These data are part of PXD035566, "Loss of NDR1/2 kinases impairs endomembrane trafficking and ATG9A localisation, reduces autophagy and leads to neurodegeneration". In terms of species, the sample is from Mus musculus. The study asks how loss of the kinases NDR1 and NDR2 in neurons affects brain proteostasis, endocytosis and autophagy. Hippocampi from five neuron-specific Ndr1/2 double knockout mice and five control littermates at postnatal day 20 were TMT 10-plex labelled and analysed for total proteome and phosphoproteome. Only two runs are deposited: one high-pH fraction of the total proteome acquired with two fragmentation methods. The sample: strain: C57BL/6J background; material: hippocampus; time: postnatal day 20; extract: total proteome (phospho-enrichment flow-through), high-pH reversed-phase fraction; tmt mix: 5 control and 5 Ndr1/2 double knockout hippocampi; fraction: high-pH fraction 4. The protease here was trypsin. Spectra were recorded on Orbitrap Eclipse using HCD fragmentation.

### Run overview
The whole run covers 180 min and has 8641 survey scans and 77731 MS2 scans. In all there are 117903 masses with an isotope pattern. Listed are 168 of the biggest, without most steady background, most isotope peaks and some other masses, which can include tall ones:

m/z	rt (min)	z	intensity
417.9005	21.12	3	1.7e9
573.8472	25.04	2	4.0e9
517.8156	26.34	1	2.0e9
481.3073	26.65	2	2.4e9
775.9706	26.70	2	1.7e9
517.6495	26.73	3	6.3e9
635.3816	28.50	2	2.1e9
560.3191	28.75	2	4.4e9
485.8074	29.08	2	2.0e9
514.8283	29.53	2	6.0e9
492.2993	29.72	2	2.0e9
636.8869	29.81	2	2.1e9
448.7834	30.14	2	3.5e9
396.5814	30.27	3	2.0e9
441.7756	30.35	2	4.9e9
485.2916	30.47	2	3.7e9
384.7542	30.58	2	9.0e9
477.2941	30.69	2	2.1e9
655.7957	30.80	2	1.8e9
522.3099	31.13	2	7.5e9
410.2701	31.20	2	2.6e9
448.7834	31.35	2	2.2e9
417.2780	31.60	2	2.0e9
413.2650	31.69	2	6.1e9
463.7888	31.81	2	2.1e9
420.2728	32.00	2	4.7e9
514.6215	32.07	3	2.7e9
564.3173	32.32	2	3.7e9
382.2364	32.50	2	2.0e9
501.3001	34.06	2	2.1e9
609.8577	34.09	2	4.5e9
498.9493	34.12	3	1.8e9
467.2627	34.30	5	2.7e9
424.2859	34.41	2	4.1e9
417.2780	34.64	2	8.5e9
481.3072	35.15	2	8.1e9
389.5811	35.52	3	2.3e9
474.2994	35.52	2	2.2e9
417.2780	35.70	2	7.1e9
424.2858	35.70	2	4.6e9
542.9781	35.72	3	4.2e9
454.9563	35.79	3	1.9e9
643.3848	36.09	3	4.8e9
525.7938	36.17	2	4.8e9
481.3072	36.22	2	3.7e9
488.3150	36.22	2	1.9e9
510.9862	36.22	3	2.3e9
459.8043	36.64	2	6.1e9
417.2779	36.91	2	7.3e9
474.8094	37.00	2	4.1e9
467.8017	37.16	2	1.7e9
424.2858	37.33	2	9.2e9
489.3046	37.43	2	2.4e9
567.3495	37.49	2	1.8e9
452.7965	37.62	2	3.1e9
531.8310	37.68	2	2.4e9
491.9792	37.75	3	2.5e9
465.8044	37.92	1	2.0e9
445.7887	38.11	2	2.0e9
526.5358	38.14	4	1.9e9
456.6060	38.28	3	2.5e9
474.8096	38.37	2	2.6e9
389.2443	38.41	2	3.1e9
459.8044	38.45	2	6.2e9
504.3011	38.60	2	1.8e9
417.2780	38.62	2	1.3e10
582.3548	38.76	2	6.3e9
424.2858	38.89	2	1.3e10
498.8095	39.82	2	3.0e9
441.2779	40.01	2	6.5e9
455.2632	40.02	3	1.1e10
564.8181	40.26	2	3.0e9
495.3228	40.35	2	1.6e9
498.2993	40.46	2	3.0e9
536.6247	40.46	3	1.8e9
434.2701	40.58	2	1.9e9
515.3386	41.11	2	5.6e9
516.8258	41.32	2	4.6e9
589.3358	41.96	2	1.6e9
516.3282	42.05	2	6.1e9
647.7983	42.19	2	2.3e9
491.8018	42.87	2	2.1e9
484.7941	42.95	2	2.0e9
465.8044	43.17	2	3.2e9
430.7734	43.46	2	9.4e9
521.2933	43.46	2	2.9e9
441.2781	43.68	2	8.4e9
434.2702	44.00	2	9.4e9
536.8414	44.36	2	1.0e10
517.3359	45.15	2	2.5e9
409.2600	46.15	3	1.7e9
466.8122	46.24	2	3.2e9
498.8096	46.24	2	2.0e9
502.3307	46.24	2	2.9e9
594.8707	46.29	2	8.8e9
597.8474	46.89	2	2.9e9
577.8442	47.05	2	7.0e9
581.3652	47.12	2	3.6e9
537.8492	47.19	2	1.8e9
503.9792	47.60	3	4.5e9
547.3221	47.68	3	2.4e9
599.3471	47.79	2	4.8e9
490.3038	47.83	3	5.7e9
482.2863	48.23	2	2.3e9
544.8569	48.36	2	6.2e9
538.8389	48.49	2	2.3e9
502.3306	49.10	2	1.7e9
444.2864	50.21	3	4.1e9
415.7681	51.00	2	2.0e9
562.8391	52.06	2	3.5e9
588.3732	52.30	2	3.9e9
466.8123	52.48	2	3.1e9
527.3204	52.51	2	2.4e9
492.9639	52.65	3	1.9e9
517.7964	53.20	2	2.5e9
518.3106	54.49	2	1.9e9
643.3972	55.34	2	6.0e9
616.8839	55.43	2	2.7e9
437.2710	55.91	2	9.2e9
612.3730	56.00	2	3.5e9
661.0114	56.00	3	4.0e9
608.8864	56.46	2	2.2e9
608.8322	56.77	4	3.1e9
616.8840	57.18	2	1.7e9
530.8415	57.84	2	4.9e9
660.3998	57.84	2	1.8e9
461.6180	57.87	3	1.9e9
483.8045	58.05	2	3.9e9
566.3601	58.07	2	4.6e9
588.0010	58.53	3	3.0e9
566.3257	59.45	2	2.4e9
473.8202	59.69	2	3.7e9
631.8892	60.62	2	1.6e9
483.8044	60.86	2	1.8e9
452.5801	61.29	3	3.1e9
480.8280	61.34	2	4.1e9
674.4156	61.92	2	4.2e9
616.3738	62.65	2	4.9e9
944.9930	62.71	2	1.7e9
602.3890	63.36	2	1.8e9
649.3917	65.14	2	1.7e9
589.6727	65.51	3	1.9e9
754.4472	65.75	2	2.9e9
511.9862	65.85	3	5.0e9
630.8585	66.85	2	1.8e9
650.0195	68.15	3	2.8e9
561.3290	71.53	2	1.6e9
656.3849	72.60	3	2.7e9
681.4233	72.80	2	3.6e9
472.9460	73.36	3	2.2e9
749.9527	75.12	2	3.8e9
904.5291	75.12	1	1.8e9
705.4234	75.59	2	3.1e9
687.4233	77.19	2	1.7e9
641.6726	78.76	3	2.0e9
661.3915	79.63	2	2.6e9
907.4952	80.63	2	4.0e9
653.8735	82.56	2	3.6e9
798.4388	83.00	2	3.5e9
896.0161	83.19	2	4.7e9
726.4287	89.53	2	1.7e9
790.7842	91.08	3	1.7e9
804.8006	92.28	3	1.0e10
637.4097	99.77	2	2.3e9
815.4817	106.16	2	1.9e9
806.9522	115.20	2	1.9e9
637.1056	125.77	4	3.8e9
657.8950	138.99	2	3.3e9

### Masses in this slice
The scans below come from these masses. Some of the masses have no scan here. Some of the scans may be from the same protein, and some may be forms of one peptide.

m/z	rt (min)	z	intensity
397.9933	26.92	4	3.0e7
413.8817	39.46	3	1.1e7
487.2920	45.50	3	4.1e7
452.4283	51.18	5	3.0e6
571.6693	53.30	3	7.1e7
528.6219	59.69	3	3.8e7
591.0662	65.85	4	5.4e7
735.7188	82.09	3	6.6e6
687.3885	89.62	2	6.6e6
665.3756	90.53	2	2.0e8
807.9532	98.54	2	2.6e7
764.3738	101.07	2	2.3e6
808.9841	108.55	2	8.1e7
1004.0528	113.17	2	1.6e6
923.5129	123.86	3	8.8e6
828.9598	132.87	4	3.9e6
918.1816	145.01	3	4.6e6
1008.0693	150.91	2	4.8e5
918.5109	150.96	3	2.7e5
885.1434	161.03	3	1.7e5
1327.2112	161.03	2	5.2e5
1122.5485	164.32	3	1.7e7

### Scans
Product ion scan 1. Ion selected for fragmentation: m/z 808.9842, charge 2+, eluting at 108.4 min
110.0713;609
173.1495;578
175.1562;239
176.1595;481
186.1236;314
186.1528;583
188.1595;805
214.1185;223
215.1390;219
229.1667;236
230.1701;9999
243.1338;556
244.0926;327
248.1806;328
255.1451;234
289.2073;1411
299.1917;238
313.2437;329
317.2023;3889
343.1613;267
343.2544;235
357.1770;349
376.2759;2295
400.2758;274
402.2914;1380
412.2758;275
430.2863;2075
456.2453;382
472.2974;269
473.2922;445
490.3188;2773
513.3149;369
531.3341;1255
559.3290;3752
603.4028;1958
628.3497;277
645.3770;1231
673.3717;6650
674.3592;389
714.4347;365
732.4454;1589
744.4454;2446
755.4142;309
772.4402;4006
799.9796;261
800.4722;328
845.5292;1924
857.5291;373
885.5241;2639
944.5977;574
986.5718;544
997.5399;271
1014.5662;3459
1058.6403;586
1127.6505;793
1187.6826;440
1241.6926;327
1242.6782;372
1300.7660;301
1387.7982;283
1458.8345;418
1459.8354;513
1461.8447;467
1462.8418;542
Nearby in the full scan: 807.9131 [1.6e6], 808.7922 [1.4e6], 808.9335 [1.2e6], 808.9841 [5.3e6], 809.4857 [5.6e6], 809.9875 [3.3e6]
Rank 1: [TMT6plex]-SLENVLEINK[TMT6plex]
P(correct): 99%
Peak assignments: internal NV-CO at 186.1236 | internal NV at 214.1185 | internal LE-CO at 215.1390 | cleaved tag at 230.1701 | internal LE at 243.1338 | internal EN at 244.0926 | a(1)+ at 289.2073 | b(1)+ at 317.2023 | internal ENV at 343.1613 | internal LEN at 357.1770 | y(1)+ at 376.2759 | a(2)+ at 402.2914 | b(2)-H2O+ at 412.2758 | b(2)+ at 430.2863 | internal LENV at 456.2453 | y(2)-NH3+ at 473.2922 | y(2)+ at 490.3188 | a(3)+ at 531.3341 | b(3)+ at 559.3290 | y(3)+ at 603.4028 | a(4)+ at 645.3770 | b(4)+ at 673.3717 | y(4)-H2O+ at 714.4347 | y(4)+ at 732.4454 | a(5)+ at 744.4454 | b(5)-NH3+ at 755.4142 | b(5)+ at 772.4402 | precursor-H2O++ at 799.9796 | precursor-NH3++ at 800.4722 | y(5)+ at 845.5292 | a(6)+ at 857.5291 | b(6)+ at 885.5241 | y(6)+ at 944.5977 | a(7)+ at 986.5718 | b(7)-NH3+ at 997.5399 | b(7)+ at 1014.5662 | y(7)+ at 1058.6403 | b(8)+ at 1127.6505 | y(8)+ at 1187.6826 | b(9)+ at 1241.6926 | y(9)+ at 1300.7660

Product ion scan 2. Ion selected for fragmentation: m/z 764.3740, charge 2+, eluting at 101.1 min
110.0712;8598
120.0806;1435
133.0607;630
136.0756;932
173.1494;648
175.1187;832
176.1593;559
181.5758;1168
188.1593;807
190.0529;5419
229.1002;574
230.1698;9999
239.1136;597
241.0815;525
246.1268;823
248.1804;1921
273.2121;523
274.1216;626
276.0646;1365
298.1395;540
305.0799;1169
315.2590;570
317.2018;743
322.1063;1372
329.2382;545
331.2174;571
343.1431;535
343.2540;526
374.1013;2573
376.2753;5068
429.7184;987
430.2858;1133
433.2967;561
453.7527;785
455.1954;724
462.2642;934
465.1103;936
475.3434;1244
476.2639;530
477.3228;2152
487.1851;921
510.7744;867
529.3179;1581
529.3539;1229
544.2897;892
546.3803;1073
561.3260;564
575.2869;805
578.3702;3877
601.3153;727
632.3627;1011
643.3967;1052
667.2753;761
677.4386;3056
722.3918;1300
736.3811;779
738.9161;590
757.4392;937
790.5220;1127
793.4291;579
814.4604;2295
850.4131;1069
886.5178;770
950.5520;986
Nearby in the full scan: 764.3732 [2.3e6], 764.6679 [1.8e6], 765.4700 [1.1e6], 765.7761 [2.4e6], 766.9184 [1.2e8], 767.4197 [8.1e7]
Rank 1: [Acetyl]-M[Oxidation]DC[Carbamidomethyl]LC[Carbamidomethyl]IVTTK[TMT6plex]
P(correct): 99%
Peak assignments: b(1)+ at 190.0529 | cleaved tag at 230.1698 | b(2)-CH4SO+ at 241.0815 | b(2)+ at 305.0799 | y(1)+ at 376.2753 | b(3)+ at 465.1103 | y(2)+ at 477.3228 | y(3)+ at 578.3702 | y(4)+ at 677.4386 | y(5)+ at 790.5220 | y(6)+ at 950.5520

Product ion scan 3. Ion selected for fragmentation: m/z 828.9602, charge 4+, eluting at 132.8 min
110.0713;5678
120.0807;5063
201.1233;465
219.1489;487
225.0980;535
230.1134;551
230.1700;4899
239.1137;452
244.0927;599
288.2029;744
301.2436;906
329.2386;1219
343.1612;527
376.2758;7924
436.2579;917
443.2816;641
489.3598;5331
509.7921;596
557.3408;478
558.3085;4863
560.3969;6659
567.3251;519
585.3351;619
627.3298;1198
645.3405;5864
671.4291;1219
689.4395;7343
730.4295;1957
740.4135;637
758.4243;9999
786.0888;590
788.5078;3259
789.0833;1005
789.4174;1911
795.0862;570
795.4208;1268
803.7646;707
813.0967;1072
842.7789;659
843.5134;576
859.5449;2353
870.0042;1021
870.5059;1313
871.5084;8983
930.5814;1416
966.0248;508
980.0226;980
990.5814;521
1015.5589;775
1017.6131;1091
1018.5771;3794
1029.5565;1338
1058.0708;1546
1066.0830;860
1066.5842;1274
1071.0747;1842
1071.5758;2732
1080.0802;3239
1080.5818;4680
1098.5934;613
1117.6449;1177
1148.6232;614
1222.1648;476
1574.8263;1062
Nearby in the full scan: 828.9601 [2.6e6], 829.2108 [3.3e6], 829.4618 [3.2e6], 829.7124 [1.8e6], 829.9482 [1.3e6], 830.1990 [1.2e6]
Rank 1: [TMT6plex]-VNDSILFVNEVDVREVTHSAAVEALK[TMT6plex]
P(correct): 99%
Peak assignments: H immonium at 110.0713 | F immonium at 120.0807 | internal SI at 201.1233 | internal HS at 225.0980 | internal SAA at 230.1134 | cleaved tag at 230.1700 | internal TH at 239.1137 | internal NE at 244.0927 | a(1)+ at 301.2436 | b(1)+ at 329.2386 | internal VNE at 343.1612 | y(1)+ at 376.2758 | b(2)+ at 443.2816 | y(2)+ at 489.3598 | b(3)+ at 558.3085 | y(3)+ at 560.3969 | b(4)-H2O+ at 627.3298 | b(4)+ at 645.3405 | y(4)-H2O+ at 671.4291 | y(4)+ at 689.4395 | a(5)+ at 730.4295 | b(5)-H2O+ at 740.4135 | b(5)+ at 758.4243 | y(5)+ at 788.5078 | b(19)+++ at 795.0862 | b(19)+++ isotope at 795.4208 | a(6)+ at 843.5134 | y(6)+ at 859.5449 | y(14)++ at 870.0042 | y(14)++ isotope at 870.5059 | b(6)+ at 871.5084 | y(7)+ at 930.5814 | b(15)++ at 980.0226 | a(7)+ at 990.5814 | y(8)+ at 1017.6131 | b(7)+ at 1018.5771 | b(16)++ at 1029.5565 | b(17)-H2O++ at 1071.0747 | b(17)-NH3++ at 1071.5758 | b(17)++ at 1080.0802 | b(17)++ isotope at 1080.5818 | y(18)++ at 1098.5934 | b(8)+ at 1117.6449 | b(12)+ at 1574.8263

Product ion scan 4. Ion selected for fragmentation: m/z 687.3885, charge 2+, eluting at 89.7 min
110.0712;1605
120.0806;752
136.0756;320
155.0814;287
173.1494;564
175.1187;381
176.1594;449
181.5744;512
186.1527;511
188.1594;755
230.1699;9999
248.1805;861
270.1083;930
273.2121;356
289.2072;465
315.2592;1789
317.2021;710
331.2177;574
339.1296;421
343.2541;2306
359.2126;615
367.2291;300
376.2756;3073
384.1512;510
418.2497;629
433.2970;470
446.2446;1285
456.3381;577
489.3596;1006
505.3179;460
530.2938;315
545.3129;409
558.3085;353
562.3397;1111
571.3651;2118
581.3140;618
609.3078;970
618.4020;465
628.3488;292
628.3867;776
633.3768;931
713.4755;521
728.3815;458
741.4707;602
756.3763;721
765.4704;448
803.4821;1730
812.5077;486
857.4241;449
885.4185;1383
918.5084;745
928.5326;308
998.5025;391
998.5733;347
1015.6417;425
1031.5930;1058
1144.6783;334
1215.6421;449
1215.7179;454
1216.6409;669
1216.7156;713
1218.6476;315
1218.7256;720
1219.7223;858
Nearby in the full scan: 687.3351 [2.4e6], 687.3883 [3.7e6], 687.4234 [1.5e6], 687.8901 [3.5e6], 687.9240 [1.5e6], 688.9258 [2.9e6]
Rank 1: [TMT6plex]-SEYFELK[TMT6plex]
P(correct): 99%
Peak assignments: F immonium at 120.0806 | Y immonium at 136.0756 | cleaved tag at 230.1699 | a(1)+ at 289.2072 | b(1)+ at 317.2021 | y(1)+ at 376.2756 | a(2)+ at 418.2497 | b(2)+ at 446.2446 | y(2)+ at 489.3596 | a(3)+ at 581.3140 | b(3)+ at 609.3078 | y(3)+ at 618.4020 | a(4)+ at 728.3815 | b(4)+ at 756.3763 | y(4)+ at 765.4704 | a(5)+ at 857.4241 | b(5)+ at 885.4185 | y(5)+ at 928.5326 | b(6)+ at 998.5025

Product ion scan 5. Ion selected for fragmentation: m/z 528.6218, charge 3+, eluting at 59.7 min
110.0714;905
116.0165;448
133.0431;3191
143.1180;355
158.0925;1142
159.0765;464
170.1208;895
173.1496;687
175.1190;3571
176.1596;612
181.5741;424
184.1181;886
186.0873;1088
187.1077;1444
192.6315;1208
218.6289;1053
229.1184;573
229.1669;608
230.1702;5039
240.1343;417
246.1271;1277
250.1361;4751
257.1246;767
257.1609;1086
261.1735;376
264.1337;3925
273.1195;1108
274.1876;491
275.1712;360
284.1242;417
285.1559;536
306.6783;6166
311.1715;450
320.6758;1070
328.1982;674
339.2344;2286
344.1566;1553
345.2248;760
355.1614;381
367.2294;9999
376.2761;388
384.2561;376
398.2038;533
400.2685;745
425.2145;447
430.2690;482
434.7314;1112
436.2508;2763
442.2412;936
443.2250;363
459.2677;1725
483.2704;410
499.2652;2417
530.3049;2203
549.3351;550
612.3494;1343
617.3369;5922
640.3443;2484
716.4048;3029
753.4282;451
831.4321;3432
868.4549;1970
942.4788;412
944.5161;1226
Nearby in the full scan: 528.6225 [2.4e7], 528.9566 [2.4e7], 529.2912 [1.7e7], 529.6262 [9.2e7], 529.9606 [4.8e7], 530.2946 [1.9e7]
Rank 1: [TMT6plex]-HC[Carbamidomethyl]ILDVSANAVR
P(correct): 99%
Peak assignments: H immonium at 110.0714 | C(cam) immonium at 133.0431 | y(1)-NH3+ at 158.0925 | internal SA at 159.0765 | y(1)+ at 175.1190 | b(1)++ at 184.1181 | internal AN at 186.0873 | internal VS at 187.1077 | internal LD at 229.1184 | cleaved tag at 230.1702 | internal ANA at 257.1246 | y(2)-NH3+ at 257.1609 | b(2)++ at 264.1337 | internal SAN at 273.1195 | y(2)+ at 274.1876 | internal NAV at 285.1559 | b(3)++ at 320.6758 | y(3)-NH3+ at 328.1982 | a(1)+ at 339.2344 | internal SANA at 344.1566 | y(3)+ at 345.2248 | b(1)+ at 367.2294 | b(5)++ at 434.7314 | y(4)-NH3+ at 442.2412 | y(4)+ at 459.2677 | a(2)+ at 499.2652 | y(5)+ at 530.3049 | a(3)+ at 612.3494 | y(6)+ at 617.3369 | b(3)+ at 640.3443 | y(7)+ at 716.4048 | b(4)+ at 753.4282 | y(8)+ at 831.4321 | b(5)+ at 868.4549 | y(9)+ at 944.5161

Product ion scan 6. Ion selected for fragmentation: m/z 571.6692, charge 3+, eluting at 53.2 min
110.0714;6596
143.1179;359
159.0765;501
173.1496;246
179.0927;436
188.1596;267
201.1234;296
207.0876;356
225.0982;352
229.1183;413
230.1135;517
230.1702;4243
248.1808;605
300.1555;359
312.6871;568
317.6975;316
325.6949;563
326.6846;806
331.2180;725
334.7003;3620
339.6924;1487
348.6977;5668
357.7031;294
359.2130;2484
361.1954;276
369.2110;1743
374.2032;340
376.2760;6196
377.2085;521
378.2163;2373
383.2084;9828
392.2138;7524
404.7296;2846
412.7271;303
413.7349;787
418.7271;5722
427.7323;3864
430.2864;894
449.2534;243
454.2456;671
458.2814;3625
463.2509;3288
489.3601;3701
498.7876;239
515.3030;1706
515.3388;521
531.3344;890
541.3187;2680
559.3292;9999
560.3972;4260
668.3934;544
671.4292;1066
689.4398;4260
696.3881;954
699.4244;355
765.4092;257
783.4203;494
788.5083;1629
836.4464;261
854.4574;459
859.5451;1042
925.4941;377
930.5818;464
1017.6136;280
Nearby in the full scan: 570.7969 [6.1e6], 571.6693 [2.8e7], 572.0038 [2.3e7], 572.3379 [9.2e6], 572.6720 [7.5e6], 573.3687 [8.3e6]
Compared with scan 3, the neutral mass is about 1599.83 Da lighter. The peaks in common include that scan's y(1)+, y(2)+, y(3)+, y(4)+, y(5)+, y(6)+, y(7)+ and y(8)+.
Rank 1: [TMT6plex]-EVTHSAAVEALK[TMT6plex]
P(correct): 99%
Peak assignments: H immonium at 110.0714 | internal SA at 159.0765 | internal VT at 201.1234 | internal HS-H2O at 207.0876 | internal HS at 225.0982 | internal VE at 229.1183 | internal SAA at 230.1135 | cleaved tag at 230.1702 | internal AVE at 300.1555 | a(1)+ at 331.2180 | b(4)-H2O++ at 339.6924 | b(4)++ at 348.6977 | b(1)+ at 359.2130 | y(1)+ at 376.2760 | b(5)-H2O++ at 383.2084 | b(5)++ at 392.2138 | b(6)-H2O++ at 418.7271 | b(6)++ at 427.7323 | a(2)+ at 430.2864 | b(7)-H2O++ at 454.2456 | b(2)+ at 458.2814 | b(7)++ at 463.2509 | y(2)+ at 489.3601 | a(3)+ at 531.3344 | b(3)-H2O+ at 541.3187 | b(3)+ at 559.3292 | y(3)+ at 560.3972 | a(4)+ at 668.3934 | y(4)-H2O+ at 671.4292 | y(4)+ at 689.4398 | b(4)+ at 696.3881 | b(5)-H2O+ at 765.4092 | b(5)+ at 783.4203 | y(5)+ at 788.5083 | b(6)-H2O+ at 836.4464 | b(6)+ at 854.4574 | y(6)+ at 859.5451 | b(7)+ at 925.4941 | y(7)+ at 930.5818 | y(8)+ at 1017.6136

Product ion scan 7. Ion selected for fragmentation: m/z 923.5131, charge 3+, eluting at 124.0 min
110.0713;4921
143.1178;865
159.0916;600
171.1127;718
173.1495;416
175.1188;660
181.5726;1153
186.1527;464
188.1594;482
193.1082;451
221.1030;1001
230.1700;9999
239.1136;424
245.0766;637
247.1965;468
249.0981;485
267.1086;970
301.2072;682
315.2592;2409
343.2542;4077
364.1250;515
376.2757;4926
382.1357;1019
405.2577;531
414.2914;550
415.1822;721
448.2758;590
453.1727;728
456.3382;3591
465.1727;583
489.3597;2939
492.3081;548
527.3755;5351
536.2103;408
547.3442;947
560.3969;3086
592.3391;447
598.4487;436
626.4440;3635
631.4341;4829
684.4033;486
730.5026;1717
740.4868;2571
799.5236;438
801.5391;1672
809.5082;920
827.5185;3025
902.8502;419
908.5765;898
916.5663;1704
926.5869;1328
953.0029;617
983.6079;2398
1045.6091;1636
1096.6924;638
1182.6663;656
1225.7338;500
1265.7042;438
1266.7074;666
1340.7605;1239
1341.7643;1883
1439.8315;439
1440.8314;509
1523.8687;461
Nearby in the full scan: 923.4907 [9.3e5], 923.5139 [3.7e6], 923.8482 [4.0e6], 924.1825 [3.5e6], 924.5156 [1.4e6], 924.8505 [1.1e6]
Rank 1: [TMT6plex]-ILAVNSVGLEDVM[Oxidation]HEDAVAALK[TMT6plex]
P(correct): 99%
Peak assignments: H immonium at 110.0713 | internal AV-CO at 143.1178 | internal AV at 171.1127 | cleaved tag at 230.1700 | internal HE-CO at 239.1136 | internal ED at 245.0766 | internal HE-H2O at 249.0981 | internal HE at 267.1086 | a(1)+ at 315.2592 | b(1)+ at 343.2542 | internal HED-H2O at 364.1250 | y(1)+ at 376.2757 | internal HED at 382.1357 | internal GLED at 415.1822 | internal HEDA at 453.1727 | b(2)+ at 456.3382 | y(2)+ at 489.3597 | b(3)+ at 527.3755 | y(3)+ at 560.3969 | a(4)+ at 598.4487 | b(4)+ at 626.4440 | y(4)+ at 631.4341 | y(5)+ at 730.5026 | b(5)+ at 740.4868 | a(6)+ at 799.5236 | y(6)+ at 801.5391 | b(6)-H2O+ at 809.5082 | b(6)+ at 827.5185 | b(7)-H2O+ at 908.5765 | y(7)+ at 916.5663 | b(7)+ at 926.5869 | b(8)+ at 983.6079 | y(8)+ at 1045.6091 | b(9)+ at 1096.6924 | y(9)+ at 1182.6663 | b(10)+ at 1225.7338 | y(10)-CH4SO+ at 1265.7042 | y(10)-CH4SO+ isotope at 1266.7074 | b(11)+ at 1340.7605 | b(11)+ isotope at 1341.7643 | b(12)+ at 1439.8315 | b(12)+ isotope at 1440.8314

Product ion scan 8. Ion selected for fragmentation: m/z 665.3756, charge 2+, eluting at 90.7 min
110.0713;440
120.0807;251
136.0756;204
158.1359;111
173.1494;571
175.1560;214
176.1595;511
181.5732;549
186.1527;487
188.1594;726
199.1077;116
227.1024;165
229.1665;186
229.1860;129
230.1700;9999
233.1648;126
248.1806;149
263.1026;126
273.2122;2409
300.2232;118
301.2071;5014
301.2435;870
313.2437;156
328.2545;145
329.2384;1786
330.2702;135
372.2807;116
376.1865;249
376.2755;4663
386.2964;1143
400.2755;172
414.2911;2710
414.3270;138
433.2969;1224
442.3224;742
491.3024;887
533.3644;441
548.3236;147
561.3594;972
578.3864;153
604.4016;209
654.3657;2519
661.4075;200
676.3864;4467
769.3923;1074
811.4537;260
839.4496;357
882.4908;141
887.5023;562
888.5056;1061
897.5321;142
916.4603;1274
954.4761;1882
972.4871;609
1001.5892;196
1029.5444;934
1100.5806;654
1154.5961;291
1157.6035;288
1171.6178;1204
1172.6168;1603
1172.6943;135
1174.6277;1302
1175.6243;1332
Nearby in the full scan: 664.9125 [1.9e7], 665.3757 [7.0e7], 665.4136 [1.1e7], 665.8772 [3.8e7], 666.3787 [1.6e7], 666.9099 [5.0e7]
Rank 1: [TMT6plex]-ALFDYDK[TMT6plex]
P(correct): 99%
Peak assignments: F immonium at 120.0807 | Y immonium at 136.0756 | cleaved tag at 230.1700 | internal FD at 263.1026 | a(1)+ at 273.2122 | b(1)+ at 301.2071 | internal LFD at 376.1865 | y(1)+ at 376.2755 | a(2)+ at 386.2964 | b(2)+ at 414.2911 | y(2)+ at 491.3024 | a(3)+ at 533.3644 | b(3)+ at 561.3594 | y(3)+ at 654.3657 | b(4)+ at 676.3864 | y(4)+ at 769.3923 | a(5)+ at 811.4537 | b(5)+ at 839.4496 | y(5)+ at 916.4603 | b(6)+ at 954.4761 | y(6)+ at 1029.5444

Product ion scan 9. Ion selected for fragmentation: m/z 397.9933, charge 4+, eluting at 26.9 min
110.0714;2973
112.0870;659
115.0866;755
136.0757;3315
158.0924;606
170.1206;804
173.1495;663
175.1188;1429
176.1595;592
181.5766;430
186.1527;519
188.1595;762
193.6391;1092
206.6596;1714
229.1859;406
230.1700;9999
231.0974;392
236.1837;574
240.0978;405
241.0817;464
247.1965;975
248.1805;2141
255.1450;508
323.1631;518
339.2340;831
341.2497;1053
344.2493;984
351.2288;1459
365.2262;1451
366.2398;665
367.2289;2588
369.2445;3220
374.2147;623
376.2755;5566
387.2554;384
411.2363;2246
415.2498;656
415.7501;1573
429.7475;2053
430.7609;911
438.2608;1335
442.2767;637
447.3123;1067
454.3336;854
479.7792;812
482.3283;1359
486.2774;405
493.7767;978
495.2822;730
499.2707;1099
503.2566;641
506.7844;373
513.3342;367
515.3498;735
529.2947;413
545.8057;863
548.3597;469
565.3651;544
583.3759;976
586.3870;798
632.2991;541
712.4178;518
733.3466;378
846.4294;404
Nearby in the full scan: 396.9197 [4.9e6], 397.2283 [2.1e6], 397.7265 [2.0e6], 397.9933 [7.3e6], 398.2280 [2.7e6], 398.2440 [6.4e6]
Rank 1: [TMT6plex]-RITEEQARK[TMT6plex]
P(correct): 50%
Also possible: [TMT6plex]-RLTEEQARK[TMT6plex] - 50%
These differ only by I and L, which have the same mass.
Peak assignments (first sequence): R-NH3 immonium at 112.0870 | b(1)++ at 193.6391 | cleaved tag at 230.1700 | b(4)++ at 365.2262 | y(4)++ at 366.2398 | y(1)+ at 376.2755 | b(5)++ at 429.7475 | y(5)++ at 430.7609 | b(2)-NH3+ at 482.3283 | y(6)-H2O++ at 486.2774 | b(6)++ at 493.7767 | y(6)++ at 495.2822 | y(2)-NH3+ at 515.3498 | b(7)++ at 529.2947 | y(7)++ at 545.8057 | b(3)-NH3+ at 583.3759 | y(3)-NH3+ at 586.3870 | b(4)-NH3+ at 712.4178

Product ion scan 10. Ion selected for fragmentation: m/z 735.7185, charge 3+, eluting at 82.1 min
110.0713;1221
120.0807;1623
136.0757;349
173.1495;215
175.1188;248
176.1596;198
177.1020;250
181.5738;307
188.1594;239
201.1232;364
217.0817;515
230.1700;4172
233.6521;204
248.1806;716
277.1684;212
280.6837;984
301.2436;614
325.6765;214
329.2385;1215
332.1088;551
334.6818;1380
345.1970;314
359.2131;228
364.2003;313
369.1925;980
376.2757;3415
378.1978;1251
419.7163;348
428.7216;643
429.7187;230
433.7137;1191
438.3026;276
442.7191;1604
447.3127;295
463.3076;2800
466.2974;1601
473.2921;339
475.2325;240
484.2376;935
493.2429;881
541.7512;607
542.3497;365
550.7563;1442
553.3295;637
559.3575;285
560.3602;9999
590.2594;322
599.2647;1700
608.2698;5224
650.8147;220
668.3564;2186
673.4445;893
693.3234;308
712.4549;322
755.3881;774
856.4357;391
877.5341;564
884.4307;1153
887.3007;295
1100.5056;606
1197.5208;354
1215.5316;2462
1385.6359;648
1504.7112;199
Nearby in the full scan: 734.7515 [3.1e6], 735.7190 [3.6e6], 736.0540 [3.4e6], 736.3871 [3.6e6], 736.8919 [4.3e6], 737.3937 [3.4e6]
Rank 1: [TMT6plex]-VHSDSETDDIGFIPSK[TMT6plex]
P(correct): 99%
Peak assignments: H immonium at 110.0713 | F immonium at 120.0807 | internal SE at 217.0817 | cleaved tag at 230.1700 | b(2)++ at 233.6521 | b(3)++ at 277.1684 | y(3)++ at 280.6837 | a(1)+ at 301.2436 | b(4)-H2O++ at 325.6765 | b(1)+ at 329.2385 | internal DSE at 332.1088 | b(4)++ at 334.6818 | b(5)-H2O++ at 369.1925 | y(1)+ at 376.2757 | b(5)++ at 378.1978 | b(6)-H2O++ at 433.7137 | a(2)+ at 438.3026 | b(6)++ at 442.7191 | y(2)+ at 463.3076 | b(2)+ at 466.2974 | b(7)-H2O++ at 484.2376 | b(7)++ at 493.2429 | b(8)-H2O++ at 541.7512 | y(3)-H2O+ at 542.3497 | b(8)++ at 550.7563 | b(3)+ at 553.3295 | y(3)+ at 560.3602 | b(9)-H2O++ at 599.2647 | b(9)++ at 608.2698 | b(4)+ at 668.3564 | y(4)+ at 673.4445 | b(11)++ at 693.3234 | b(5)+ at 755.3881 | a(6)+ at 856.4357 | y(6)+ at 877.5341 | b(6)+ at 884.4307 | b(8)+ at 1100.5056 | b(9)-H2O+ at 1197.5208 | b(9)+ at 1215.5316 | b(11)+ at 1385.6359

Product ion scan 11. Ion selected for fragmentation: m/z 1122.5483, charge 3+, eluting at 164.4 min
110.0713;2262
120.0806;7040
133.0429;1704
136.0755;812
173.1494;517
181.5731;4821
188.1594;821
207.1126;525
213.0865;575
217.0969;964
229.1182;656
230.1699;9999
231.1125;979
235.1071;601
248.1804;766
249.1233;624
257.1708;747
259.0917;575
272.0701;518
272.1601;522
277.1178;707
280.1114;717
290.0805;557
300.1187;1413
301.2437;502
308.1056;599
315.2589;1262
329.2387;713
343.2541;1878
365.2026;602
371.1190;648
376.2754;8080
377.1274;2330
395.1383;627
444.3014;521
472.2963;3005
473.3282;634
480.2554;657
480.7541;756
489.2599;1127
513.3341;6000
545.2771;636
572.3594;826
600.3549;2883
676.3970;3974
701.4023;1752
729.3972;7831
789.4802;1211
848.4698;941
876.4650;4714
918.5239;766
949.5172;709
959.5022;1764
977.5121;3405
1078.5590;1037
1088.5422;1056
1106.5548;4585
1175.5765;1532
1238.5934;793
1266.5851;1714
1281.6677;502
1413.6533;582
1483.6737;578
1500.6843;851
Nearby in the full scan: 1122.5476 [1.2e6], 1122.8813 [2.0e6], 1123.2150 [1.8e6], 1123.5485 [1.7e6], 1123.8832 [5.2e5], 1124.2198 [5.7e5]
Rank 1: [TMT6plex]-LEQEFTEC[Carbamidomethyl]FSAIVEGDSFEEIYHK[TMT6plex]
P(correct): 99%
Peak assignments: H immonium at 110.0713 | F immonium at 120.0806 | C(cam) immonium at 133.0429 | Y immonium at 136.0755 | internal FS-CO at 207.1126 | internal FS-H2O at 217.0969 | internal VE at 229.1182 | cleaved tag at 230.1699 | internal FT-H2O at 231.1125 | internal FS at 235.1071 | internal FT at 249.1233 | y(2)++ at 257.1708 | internal EE at 259.0917 | internal EC[Carbamidomethyl]-H2O at 272.0701 | internal SAI at 272.1601 | internal EF at 277.1178 | internal C[Carbamidomethyl]F-CO at 280.1114 | internal EC[Carbamidomethyl] at 290.0805 | internal C[Carbamidomethyl]F at 308.1056 | a(1)+ at 315.2589 | b(1)+ at 343.2541 | y(1)+ at 376.2754 | internal C[Carbamidomethyl]FS-H2O at 377.1274 | internal C[Carbamidomethyl]FS at 395.1383 | a(2)+ at 444.3014 | b(2)+ at 472.2963 | y(2)+ at 513.3341 | a(3)+ at 572.3594 | b(3)+ at 600.3549 | y(3)+ at 676.3970 | a(4)+ at 701.4023 | b(4)+ at 729.3972 | y(4)+ at 789.4802 | a(5)+ at 848.4698 | b(5)+ at 876.4650 | y(5)+ at 918.5239 | a(6)+ at 949.5172 | b(6)-H2O+ at 959.5022 | b(6)+ at 977.5121 | a(7)+ at 1078.5590 | b(7)-H2O+ at 1088.5422 | b(7)+ at 1106.5548 | a(8)+ at 1238.5934 | b(8)+ at 1266.5851 | y(8)+ at 1281.6677 | b(9)+ at 1413.6533 | b(10)+ at 1500.6843

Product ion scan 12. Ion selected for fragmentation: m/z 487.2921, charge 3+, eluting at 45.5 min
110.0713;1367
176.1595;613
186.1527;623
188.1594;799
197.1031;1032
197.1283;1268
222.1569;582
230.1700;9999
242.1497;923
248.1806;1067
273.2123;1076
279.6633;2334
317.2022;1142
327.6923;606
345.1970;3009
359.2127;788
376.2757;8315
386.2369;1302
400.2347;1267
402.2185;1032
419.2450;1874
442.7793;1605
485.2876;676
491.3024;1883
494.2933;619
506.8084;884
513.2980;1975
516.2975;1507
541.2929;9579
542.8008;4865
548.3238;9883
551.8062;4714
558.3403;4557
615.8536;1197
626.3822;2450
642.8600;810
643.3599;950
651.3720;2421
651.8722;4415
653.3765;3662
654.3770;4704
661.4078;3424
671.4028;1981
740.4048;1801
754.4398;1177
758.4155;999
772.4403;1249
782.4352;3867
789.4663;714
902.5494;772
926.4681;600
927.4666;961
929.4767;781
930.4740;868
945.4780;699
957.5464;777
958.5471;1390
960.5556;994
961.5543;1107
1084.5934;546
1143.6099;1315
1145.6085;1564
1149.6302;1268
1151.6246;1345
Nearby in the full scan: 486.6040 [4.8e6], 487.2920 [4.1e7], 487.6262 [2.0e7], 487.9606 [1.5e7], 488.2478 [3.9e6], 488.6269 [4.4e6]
Rank 1: [TMT6plex]-DGRLQIGDK[TMT6plex]
P(correct): 99%
Peak assignments: cleaved tag at 230.1700 | internal LQ at 242.1497 | b(3)++ at 279.6633 | a(1)+ at 317.2022 | b(4)-NH3++ at 327.6923 | b(1)+ at 345.1970 | y(1)+ at 376.2757 | b(5)++ at 400.2347 | b(2)+ at 402.2185 | b(7)++ at 485.2876 | y(2)+ at 491.3024 | b(3)-NH3+ at 541.2929 | b(8)++ at 542.8008 | y(3)+ at 548.3238 | y(8)++ at 558.3403 | b(4)-NH3+ at 654.3770 | y(4)+ at 661.4078 | b(4)+ at 671.4028 | y(5)-NH3+ at 772.4403 | b(5)-NH3+ at 782.4352 | y(5)+ at 789.4663 | y(6)+ at 902.5494 | b(8)+ at 1084.5934

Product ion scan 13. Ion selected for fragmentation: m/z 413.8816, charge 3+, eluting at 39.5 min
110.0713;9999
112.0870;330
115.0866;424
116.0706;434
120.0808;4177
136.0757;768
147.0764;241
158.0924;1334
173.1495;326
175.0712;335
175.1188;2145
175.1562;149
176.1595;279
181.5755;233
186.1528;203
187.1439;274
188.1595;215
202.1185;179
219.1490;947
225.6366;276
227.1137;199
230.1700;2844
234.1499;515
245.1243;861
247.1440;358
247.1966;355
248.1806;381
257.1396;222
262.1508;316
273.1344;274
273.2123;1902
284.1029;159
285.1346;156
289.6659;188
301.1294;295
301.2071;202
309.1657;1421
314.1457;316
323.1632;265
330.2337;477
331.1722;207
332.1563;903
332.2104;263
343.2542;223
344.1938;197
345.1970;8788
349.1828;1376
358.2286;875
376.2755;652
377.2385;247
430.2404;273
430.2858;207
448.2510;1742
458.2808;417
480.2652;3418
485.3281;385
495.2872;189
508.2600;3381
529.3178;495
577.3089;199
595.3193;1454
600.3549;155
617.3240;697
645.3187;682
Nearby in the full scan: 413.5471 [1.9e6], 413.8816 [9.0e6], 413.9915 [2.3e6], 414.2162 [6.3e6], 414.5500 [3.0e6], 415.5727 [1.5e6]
Rank 1: [TMT6plex]-DYHFVSSR
P(correct): 99%
Peak assignments: H immonium at 110.0713 | R-NH3 immonium at 112.0870 | F immonium at 120.0808 | Y immonium at 136.0757 | internal SS-CO at 147.0764 | y(1)-NH3+ at 158.0924 | internal SS at 175.0712 | y(1)+ at 175.1188 | internal FV-CO at 219.1490 | cleaved tag at 230.1700 | y(2)-NH3+ at 245.1243 | internal FV at 247.1440 | internal HF-CO at 257.1396 | y(2)+ at 262.1508 | internal YH-CO at 273.1344 | internal HF at 285.1346 | internal YH at 301.1294 | b(3)++ at 323.1632 | y(3)-H2O+ at 331.1722 | y(3)-NH3+ at 332.1563 | b(1)+ at 345.1970 | y(3)+ at 349.1828 | y(4)-H2O+ at 430.2404 | y(4)+ at 448.2510 | a(2)+ at 480.2652 | b(2)+ at 508.2600 | y(5)-H2O+ at 577.3089 | y(5)+ at 595.3193 | a(3)+ at 617.3240 | b(3)+ at 645.3187

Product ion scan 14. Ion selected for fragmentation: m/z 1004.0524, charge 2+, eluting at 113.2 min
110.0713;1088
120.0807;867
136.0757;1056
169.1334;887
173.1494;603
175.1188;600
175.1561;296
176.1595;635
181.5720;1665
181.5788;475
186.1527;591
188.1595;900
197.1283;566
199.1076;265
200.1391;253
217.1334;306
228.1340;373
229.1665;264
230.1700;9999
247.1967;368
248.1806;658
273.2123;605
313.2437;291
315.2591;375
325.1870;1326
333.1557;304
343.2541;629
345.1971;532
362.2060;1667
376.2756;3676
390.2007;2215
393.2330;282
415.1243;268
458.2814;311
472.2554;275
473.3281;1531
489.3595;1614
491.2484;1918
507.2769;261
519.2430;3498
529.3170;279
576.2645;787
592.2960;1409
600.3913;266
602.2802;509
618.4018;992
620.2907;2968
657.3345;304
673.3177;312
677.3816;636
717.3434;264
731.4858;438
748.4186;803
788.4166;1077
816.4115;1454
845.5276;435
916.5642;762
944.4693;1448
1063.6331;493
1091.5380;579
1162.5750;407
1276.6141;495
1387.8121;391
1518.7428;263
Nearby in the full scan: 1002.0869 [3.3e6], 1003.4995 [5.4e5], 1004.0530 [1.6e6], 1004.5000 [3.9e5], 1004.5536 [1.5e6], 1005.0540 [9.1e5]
Rank 1: [TMT6plex]-C[Carbamidomethyl]ETPVQFANIELK[TMT6plex]
P(correct): 99%
Peak assignments: F immonium at 120.0807 | internal PV-CO at 169.1334 | internal PV at 197.1283 | internal TP at 199.1076 | internal VQ-CO at 200.1391 | internal VQ at 228.1340 | cleaved tag at 230.1700 | internal PVQ at 325.1870 | internal FAN at 333.1557 | a(1)+ at 362.2060 | y(1)+ at 376.2756 | b(1)+ at 390.2007 | internal PVQF at 472.2554 | y(2)+ at 489.3595 | a(2)+ at 491.2484 | b(2)+ at 519.2430 | a(3)+ at 592.2960 | y(3)-H2O+ at 600.3913 | b(3)-H2O+ at 602.2802 | y(3)+ at 618.4018 | b(3)+ at 620.2907 | internal PVQFAN at 657.3345 | b(4)+ at 717.3434 | y(4)+ at 731.4858 | a(5)+ at 788.4166 | b(5)+ at 816.4115 | y(5)+ at 845.5276 | y(6)+ at 916.5642 | b(6)+ at 944.4693 | y(7)+ at 1063.6331 | b(7)+ at 1091.5380 | b(8)+ at 1162.5750 | b(9)+ at 1276.6141 | y(10)+ at 1387.8121 | b(11)+ at 1518.7428

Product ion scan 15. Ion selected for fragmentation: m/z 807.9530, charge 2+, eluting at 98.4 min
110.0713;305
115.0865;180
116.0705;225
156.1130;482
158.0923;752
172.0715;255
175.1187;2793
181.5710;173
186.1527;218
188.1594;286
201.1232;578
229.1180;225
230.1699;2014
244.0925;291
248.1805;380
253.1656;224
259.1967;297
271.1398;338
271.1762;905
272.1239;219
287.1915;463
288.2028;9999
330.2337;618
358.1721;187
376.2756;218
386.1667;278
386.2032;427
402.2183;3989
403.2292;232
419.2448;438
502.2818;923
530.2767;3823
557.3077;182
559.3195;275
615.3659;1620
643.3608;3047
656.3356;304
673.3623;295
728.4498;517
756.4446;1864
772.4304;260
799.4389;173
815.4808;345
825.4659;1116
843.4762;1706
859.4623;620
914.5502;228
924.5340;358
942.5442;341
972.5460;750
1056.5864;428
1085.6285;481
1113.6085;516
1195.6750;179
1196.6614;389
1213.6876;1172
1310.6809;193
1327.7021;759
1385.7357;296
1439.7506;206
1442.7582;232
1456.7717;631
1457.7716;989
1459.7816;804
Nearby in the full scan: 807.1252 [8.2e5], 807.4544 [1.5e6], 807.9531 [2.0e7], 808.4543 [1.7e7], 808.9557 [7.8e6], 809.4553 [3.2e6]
Rank 1: [TMT6plex]-GDQILSVNGVDLR
P(correct): 99%
Peak assignments: y(1)-NH3+ at 158.0923 | internal NG at 172.0715 | y(1)+ at 175.1187 | internal LS at 201.1232 | internal DL at 229.1180 | cleaved tag at 230.1699 | internal DQ at 244.0925 | a(1)+ at 259.1967 | internal VNG at 271.1398 | y(2)-NH3+ at 271.1762 | internal GVD at 272.1239 | b(1)+ at 287.1915 | y(2)+ at 288.2028 | internal SVNG at 358.1721 | internal NGVD at 386.1667 | y(3)-NH3+ at 386.2032 | b(2)+ at 402.2183 | y(3)+ at 403.2292 | a(3)+ at 502.2818 | b(3)+ at 530.2767 | y(5)+ at 559.3195 | a(4)+ at 615.3659 | b(4)+ at 643.3608 | y(6)-NH3+ at 656.3356 | y(6)+ at 673.3623 | a(5)+ at 728.4498 | b(5)+ at 756.4446 | y(7)+ at 772.4304 | precursor-NH3++ at 799.4389 | a(6)+ at 815.4808 | b(6)-H2O+ at 825.4659 | b(6)+ at 843.4762 | y(8)+ at 859.4623 | a(7)+ at 914.5502 | b(7)-H2O+ at 924.5340 | b(7)+ at 942.5442 | y(9)+ at 972.5460 | b(8)+ at 1056.5864 | y(10)+ at 1085.6285 | b(9)+ at 1113.6085 | y(11)-NH3+ at 1196.6614 | y(11)+ at 1213.6876 | b(11)-NH3+ at 1310.6809 | b(11)+ at 1327.7021

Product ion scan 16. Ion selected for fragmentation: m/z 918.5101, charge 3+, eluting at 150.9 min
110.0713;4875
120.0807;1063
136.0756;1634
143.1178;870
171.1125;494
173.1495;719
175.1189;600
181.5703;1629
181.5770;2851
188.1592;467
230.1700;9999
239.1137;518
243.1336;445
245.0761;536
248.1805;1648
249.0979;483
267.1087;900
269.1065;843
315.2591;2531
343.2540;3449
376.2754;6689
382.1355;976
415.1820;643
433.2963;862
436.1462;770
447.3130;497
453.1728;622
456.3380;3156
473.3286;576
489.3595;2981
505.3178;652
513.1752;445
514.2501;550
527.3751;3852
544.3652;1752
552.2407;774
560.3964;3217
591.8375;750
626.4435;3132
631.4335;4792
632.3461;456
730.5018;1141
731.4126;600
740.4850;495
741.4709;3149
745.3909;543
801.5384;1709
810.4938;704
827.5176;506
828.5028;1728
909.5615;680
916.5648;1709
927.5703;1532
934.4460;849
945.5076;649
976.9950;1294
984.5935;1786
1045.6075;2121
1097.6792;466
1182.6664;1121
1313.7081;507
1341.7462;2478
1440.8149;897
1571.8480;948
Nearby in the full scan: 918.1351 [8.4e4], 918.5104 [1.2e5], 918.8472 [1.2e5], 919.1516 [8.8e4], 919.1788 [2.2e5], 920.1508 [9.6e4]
Relative to scan 7, the neutral mass is about 15.01 Da lighter. The peaks in common include scan 7's y(2)+, y(3)+, y(4)+, y(5)+, y(6)+, y(7)+, y(8)+ and y(9)+.
Rank 1: [TMT6plex]-ILAVN[Deamidated]SVGLEDVMHEDAVAALK[TMT6plex]
P(correct): 98%
Peak assignments: H immonium at 110.0713 | internal AV-CO at 143.1178 | internal AV at 171.1125 | cleaved tag at 230.1700 | internal HE-CO at 239.1137 | internal LE at 243.1336 | internal ED at 245.0761 | internal HE-H2O at 249.0979 | internal HE at 267.1087 | internal MH at 269.1065 | a(1)+ at 315.2591 | b(1)+ at 343.2540 | y(1)+ at 376.2754 | internal HED at 382.1355 | internal GLED at 415.1820 | internal HEDA at 453.1728 | b(2)+ at 456.3380 | y(2)+ at 489.3595 | internal MHED at 513.1752 | b(3)+ at 527.3751 | y(3)+ at 560.3964 | y(9)++ at 591.8375 | b(4)+ at 626.4435 | y(4)+ at 631.4335 | y(5)+ at 730.5018 | b(5)+ at 741.4709 | y(6)+ at 801.5384 | b(6)-H2O+ at 810.4938 | b(6)+ at 828.5028 | b(7)-H2O+ at 909.5615 | y(7)+ at 916.5648 | b(7)+ at 927.5703 | b(16)++ at 976.9950 | b(8)+ at 984.5935 | y(8)+ at 1045.6075 | b(9)+ at 1097.6792 | y(9)+ at 1182.6664 | y(10)+ at 1313.7081 | b(11)+ at 1341.7462 | b(12)+ at 1440.8149 | b(13)+ at 1571.8480

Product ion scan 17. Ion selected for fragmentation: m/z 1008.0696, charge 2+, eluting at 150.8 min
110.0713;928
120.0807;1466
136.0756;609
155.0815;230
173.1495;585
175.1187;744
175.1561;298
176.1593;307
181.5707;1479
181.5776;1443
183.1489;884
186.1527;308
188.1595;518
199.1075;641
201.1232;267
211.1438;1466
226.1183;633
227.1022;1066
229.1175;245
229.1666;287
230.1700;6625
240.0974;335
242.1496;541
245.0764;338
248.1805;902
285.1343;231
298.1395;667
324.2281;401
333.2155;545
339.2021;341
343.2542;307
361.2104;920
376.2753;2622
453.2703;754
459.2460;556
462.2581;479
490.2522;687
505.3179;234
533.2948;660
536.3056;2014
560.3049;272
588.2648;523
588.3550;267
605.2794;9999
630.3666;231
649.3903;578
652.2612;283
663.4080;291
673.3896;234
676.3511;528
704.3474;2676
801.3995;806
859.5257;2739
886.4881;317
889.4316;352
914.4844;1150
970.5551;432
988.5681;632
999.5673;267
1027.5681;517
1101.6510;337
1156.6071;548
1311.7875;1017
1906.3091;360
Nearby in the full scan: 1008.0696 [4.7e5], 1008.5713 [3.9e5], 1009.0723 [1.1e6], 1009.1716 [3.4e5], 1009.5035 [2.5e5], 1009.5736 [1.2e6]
Rank 1: [TMT6plex]-MEDVPLLEPLIC[Carbamidomethyl]K[TMT6plex]
P(correct): 99%
Peak assignments: internal PL-CO at 183.1489 | internal EP-CO at 199.1075 | internal PL at 211.1438 | internal EP at 227.1022 | cleaved tag at 230.1700 | internal ED at 245.0764 | internal PLL at 324.2281 | a(1)+ at 333.2155 | b(1)+ at 361.2104 | y(1)+ at 376.2753 | internal PLLE at 453.2703 | a(2)+ at 462.2581 | b(2)+ at 490.2522 | y(2)+ at 536.3056 | b(3)+ at 605.2794 | y(3)+ at 649.3903 | internal PLLEPL at 663.4080 | a(4)+ at 676.3511 | b(4)+ at 704.3474 | b(5)+ at 801.3995 | y(5)+ at 859.5257 | a(6)+ at 886.4881 | b(6)+ at 914.4844 | y(6)-H2O+ at 970.5551 | y(6)+ at 988.5681 | a(7)+ at 999.5673 | b(7)+ at 1027.5681 | y(7)+ at 1101.6510 | b(8)+ at 1156.6071 | y(9)+ at 1311.7875

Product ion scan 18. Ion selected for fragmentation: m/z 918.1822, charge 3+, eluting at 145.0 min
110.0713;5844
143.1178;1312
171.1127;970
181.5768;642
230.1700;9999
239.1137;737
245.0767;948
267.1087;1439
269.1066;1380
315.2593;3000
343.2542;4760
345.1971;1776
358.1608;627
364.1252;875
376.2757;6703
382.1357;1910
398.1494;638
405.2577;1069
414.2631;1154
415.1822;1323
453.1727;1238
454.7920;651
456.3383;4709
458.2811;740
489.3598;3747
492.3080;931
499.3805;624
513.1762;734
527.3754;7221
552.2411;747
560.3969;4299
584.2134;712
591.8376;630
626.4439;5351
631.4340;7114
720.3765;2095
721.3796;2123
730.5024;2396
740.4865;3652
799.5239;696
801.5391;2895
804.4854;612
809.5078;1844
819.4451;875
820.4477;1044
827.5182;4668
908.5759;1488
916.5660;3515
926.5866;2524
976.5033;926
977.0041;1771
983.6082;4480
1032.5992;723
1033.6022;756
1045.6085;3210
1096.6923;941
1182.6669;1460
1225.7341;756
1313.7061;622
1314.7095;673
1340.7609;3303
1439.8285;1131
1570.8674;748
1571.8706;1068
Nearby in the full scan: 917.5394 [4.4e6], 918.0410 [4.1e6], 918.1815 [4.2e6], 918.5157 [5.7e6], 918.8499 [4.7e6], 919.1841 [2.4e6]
Relative to scan 16, the neutral mass is about 0.98 Da lighter. Shared peaks include scan 16's y(4)+, y(5)+, y(6)+, y(7)+, y(8)+, y(9)+, y(9)++ and y(10)+. Shifted by that mass: that scan's b(5)+ to 740.4865, b(6)+ to 827.5182, b(7)+ to 926.5866, b(8)+ to 983.6082, b(9)+ to 1096.6923.
Rank 1: [TMT6plex]-ILAVNSVGLEDVMHEDAVAALK[TMT6plex]
P(correct): 99%
Peak assignments: H immonium at 110.0713 | internal AV-CO at 143.1178 | internal AV at 171.1127 | cleaved tag at 230.1700 | internal HE-CO at 239.1137 | internal ED at 245.0767 | internal HE at 267.1087 | internal MH at 269.1066 | a(1)+ at 315.2593 | b(1)+ at 343.2542 | internal LED at 358.1608 | internal HED-H2O at 364.1252 | y(1)+ at 376.2757 | internal HED at 382.1357 | internal MHE at 398.1494 | internal GLED at 415.1822 | internal HEDA at 453.1727 | b(2)+ at 456.3383 | y(2)+ at 489.3598 | a(3)+ at 499.3805 | internal MHED at 513.1762 | b(3)+ at 527.3754 | y(3)+ at 560.3969 | y(9)++ at 591.8376 | b(4)+ at 626.4439 | y(4)+ at 631.4340 | y(5)+ at 730.5024 | b(5)+ at 740.4865 | a(6)+ at 799.5239 | y(6)+ at 801.5391 | b(6)-H2O+ at 809.5078 | b(6)+ at 827.5182 | b(7)-H2O+ at 908.5759 | y(7)+ at 916.5660 | b(7)+ at 926.5866 | b(16)++ at 976.5033 | b(16)++ isotope at 977.0041 | b(8)+ at 983.6082 | y(8)+ at 1045.6085 | b(9)+ at 1096.6923 | y(9)+ at 1182.6669 | b(10)+ at 1225.7341 | y(10)+ at 1313.7061 | y(10)+ isotope at 1314.7095 | b(11)+ at 1340.7609 | b(12)+ at 1439.8285 | b(13)+ at 1570.8674 | b(13)+ isotope at 1571.8706

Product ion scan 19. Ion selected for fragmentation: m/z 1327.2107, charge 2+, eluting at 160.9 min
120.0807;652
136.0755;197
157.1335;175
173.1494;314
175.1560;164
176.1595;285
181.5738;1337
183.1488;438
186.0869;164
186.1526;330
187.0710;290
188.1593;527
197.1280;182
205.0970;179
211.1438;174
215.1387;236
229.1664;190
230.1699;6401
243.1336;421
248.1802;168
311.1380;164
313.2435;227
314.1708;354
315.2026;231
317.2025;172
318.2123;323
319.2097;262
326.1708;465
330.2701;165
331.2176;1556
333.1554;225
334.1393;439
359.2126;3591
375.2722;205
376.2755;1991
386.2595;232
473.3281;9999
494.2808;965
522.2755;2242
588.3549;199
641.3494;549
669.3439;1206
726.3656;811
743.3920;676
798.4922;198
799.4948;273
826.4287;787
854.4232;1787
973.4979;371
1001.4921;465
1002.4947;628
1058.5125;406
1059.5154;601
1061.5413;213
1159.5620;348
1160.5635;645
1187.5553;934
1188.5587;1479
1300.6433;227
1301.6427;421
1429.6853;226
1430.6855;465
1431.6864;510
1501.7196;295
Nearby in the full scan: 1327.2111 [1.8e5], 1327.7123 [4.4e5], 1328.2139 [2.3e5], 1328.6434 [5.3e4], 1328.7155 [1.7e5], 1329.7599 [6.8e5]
Rank 1: [TMT6plex]-EYFGQFGEIEAIELPIDPK[TMT6plex]
P(correct): 99%
Peak assignments: F immonium at 120.0807 | Y immonium at 136.0755 | internal LP-CO at 183.1488 | internal GQ at 186.0869 | internal GE at 187.0710 | internal FG at 205.0970 | internal LP at 211.1438 | internal EI-CO at 215.1387 | cleaved tag at 230.1699 | internal EI at 243.1336 | internal YF at 311.1380 | internal IEA at 314.1708 | internal PID at 326.1708 | a(1)+ at 331.2176 | internal FGQ at 333.1554 | internal FGE at 334.1393 | b(1)+ at 359.2126 | y(1)+ at 376.2755 | y(2)+ at 473.3281 | a(2)+ at 494.2808 | b(2)+ at 522.2755 | y(3)+ at 588.3549 | a(3)+ at 641.3494 | b(3)+ at 669.3439 | b(4)+ at 726.3656 | y(5)+ at 798.4922 | a(5)+ at 826.4287 | b(5)+ at 854.4232 | a(6)+ at 973.4979 | b(6)+ at 1001.4921 | b(7)+ at 1058.5125 | a(8)+ at 1159.5620 | b(8)+ at 1187.5553 | b(9)+ at 1300.6433 | b(10)+ at 1429.6853

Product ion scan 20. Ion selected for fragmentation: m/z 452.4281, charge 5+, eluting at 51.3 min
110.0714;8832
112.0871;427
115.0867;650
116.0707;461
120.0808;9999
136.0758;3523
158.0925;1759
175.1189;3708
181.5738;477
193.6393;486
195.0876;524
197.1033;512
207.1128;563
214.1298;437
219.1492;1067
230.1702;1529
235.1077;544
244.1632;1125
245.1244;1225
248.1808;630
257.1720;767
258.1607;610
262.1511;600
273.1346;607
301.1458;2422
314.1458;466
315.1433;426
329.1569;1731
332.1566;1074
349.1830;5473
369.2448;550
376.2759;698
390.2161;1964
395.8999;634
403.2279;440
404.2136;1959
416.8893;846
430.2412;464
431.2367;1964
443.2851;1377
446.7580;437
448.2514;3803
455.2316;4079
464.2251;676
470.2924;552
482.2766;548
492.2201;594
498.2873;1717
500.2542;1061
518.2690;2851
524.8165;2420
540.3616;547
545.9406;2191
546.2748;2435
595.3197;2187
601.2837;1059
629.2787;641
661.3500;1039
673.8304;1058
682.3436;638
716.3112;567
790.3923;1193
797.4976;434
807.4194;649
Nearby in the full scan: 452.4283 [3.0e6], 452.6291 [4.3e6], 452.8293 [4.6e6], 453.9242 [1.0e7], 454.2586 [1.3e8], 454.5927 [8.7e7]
Against scan 13, the neutral mass is about 1018.48 Da heavier. The peaks in common include that scan's y(1)+, y(2)+, y(3)+, y(4)+ and y(5)+.
Rank 1: [TMT6plex]-REYEIDGRDYHFVSSR
P(correct): 99%
Peak assignments: H immonium at 110.0714 | R-NH3 immonium at 112.0871 | F immonium at 120.0808 | Y immonium at 136.0758 | y(1)-NH3+ at 158.0925 | y(1)+ at 175.1189 | b(1)++ at 193.6393 | internal GR at 214.1298 | cleaved tag at 230.1702 | y(2)-NH3+ at 245.1244 | b(2)++ at 258.1607 | y(2)+ at 262.1511 | internal DGR at 329.1569 | y(3)-NH3+ at 332.1566 | y(3)+ at 349.1830 | b(4)++ at 404.2136 | b(8)+++ at 416.8893 | y(4)-H2O+ at 430.2412 | y(4)+ at 448.2514 | b(9)+++ at 455.2316 | internal GRDY at 492.2201 | b(2)-NH3+ at 498.2873 | b(6)++ at 518.2690 | y(5)+ at 595.3197 | b(3)-NH3+ at 661.3500 | b(9)-NH3++ at 673.8304 | b(9)++ at 682.3436 | b(4)-NH3+ at 790.3923 | b(4)+ at 807.4194

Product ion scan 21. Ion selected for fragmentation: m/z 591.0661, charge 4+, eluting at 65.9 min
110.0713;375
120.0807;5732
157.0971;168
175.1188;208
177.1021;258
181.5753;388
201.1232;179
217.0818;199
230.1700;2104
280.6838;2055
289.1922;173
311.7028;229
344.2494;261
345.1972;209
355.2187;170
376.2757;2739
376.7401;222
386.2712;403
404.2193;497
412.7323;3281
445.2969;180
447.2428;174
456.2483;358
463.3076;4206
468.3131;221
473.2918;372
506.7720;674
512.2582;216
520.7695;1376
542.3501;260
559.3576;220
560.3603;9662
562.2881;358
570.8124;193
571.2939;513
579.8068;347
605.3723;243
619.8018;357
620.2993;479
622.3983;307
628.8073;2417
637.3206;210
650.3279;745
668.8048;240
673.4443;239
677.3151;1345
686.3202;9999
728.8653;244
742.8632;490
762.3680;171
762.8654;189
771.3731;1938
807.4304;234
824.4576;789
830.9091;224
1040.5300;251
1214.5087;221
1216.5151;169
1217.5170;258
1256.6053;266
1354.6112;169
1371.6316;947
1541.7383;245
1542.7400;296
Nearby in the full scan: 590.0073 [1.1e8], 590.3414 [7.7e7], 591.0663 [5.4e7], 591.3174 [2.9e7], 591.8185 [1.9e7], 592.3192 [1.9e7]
Relative to scan 10, this peptide measures about 156.10 Da heavier. Shared peaks include that scan's y(1)+, y(2)+, y(3)+, y(3)++ and y(4)+. Moved by the same mass, divided by the ion's charge: scan 10's b(2)+ to 622.3983 (b(3)+ here), b(2)++ to 311.7028 (b(3)++ here), b(3)++ to 355.2187 (b(4)++ here), b(4)+ to 824.4576 (b(5)+ here), b(4)++ to 412.7323 (b(5)++ here).
Rank 1: [TMT6plex]-RVHSDSETDDIGFIPSK[TMT6plex]
P(correct): 99%
Peak assignments: H immonium at 110.0713 | F immonium at 120.0807 | internal SE at 217.0818 | cleaved tag at 230.1700 | y(3)++ at 280.6838 | b(3)++ at 311.7028 | b(4)++ at 355.2187 | y(1)+ at 376.2757 | b(1)+ at 386.2712 | b(5)-NH3++ at 404.2193 | b(5)++ at 412.7323 | y(2)-H2O+ at 445.2969 | b(6)-H2O++ at 447.2428 | b(6)++ at 456.2483 | y(2)+ at 463.3076 | b(2)-NH3+ at 468.3131 | b(7)-NH3++ at 512.2582 | b(7)++ at 520.7695 | y(3)-H2O+ at 542.3501 | y(3)+ at 560.3603 | b(8)-H2O++ at 562.2881 | b(8)++ at 571.2939 | b(3)-NH3+ at 605.3723 | b(9)-H2O++ at 619.8018 | b(9)-NH3++ at 620.2993 | b(3)+ at 622.3983 | b(9)++ at 628.8073 | y(4)+ at 673.4443 | b(10)-H2O++ at 677.3151 | b(10)++ at 686.3202 | b(11)++ at 742.8632 | b(12)-H2O++ at 762.3680 | b(12)-NH3++ at 762.8654 | b(12)++ at 771.3731 | b(5)-NH3+ at 807.4304 | b(5)+ at 824.4576 | b(7)+ at 1040.5300 | b(9)+ at 1256.6053 | b(10)-NH3+ at 1354.6112 | b(10)+ at 1371.6316 | b(12)+ at 1541.7383 | b(12)+ isotope at 1542.7400

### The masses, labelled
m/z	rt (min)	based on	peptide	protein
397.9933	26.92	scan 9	[TMT6plex]-RITEEQARK[TMT6plex] (I or L uncertain)	Dlg4 (or a close relative)
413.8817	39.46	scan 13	[TMT6plex]-DYHFVSSR	Dlg4
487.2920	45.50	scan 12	[TMT6plex]-DGRLQIGDK[TMT6plex]	Dlg4
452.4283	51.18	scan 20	[TMT6plex]-REYEIDGRDYHFVSSR	Dlg4
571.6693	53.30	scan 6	[TMT6plex]-EVTHSAAVEALK[TMT6plex]	Dlg4
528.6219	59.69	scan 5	[TMT6plex]-HC[Carbamidomethyl]ILDVSANAVR	Dlg4
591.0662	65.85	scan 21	[TMT6plex]-RVHSDSETDDIGFIPSK[TMT6plex]	Dlg4
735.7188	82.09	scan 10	[TMT6plex]-VHSDSETDDIGFIPSK[TMT6plex]	Dlg4
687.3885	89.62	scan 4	[TMT6plex]-SEYFELK[TMT6plex]	Slitrk4
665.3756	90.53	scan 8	[TMT6plex]-ALFDYDK[TMT6plex]	Dlg4 (or a close relative)
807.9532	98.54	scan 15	[TMT6plex]-GDQILSVNGVDLR	Dlg4
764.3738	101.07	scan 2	[Acetyl]-M[Oxidation]DC[Carbamidomethyl]LC[Carbamidomethyl]IVTTK[TMT6plex]	Dlg4
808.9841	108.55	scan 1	[TMT6plex]-SLENVLEINK[TMT6plex]	Dlg4
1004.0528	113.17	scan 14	[TMT6plex]-C[Carbamidomethyl]ETPVQFANIELK[TMT6plex]	Slitrk4
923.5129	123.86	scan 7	[TMT6plex]-ILAVNSVGLEDVM[Oxidation]HEDAVAALK[TMT6plex]	Dlg4
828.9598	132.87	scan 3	[TMT6plex]-VNDSILFVNEVDVREVTHSAAVEALK[TMT6plex]	Dlg4
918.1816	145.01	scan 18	[TMT6plex]-ILAVNSVGLEDVMHEDAVAALK[TMT6plex]	Dlg4
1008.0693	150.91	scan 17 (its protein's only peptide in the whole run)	[TMT6plex]-MEDVPLLEPLIC[Carbamidomethyl]K[TMT6plex]	Wdr20 (rests on one peptide)
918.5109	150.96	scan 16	[TMT6plex]-ILAVN[Deamidated]SVGLEDVMHEDAVAALK[TMT6plex]	Dlg4
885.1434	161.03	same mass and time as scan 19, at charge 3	[TMT6plex]-EYFGQFGEIEAIELPIDPK[TMT6plex]	Hnrnpab
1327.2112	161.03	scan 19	[TMT6plex]-EYFGQFGEIEAIELPIDPK[TMT6plex]	Hnrnpab
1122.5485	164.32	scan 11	[TMT6plex]-LEQEFTEC[Carbamidomethyl]FSAIVEGDSFEEIYHK[TMT6plex]	Dlg4

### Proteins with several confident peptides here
- Scans 1, 2, 3, 5, 6, 7, 8, 9, 10, 11, 12, 13, 15, 16, 18, 20 and 21: 15 peptides of Disks large homolog 4 (Dlg4, Q62108). These scans cover residues 1-10, 113-138, 203-233, 356-368, 435-441, 475-491, 571-586, 625-636, 654-672 and 680-703 of its 724 residues. 2 of the peptides could also come from a close relative.
- Scans 4 and 14: 2 peptides of SLIT and NTRK-like protein 4 (Slitrk4, Q810B8). These scans cover residues 560-572 and 809-815 of its 837 residues.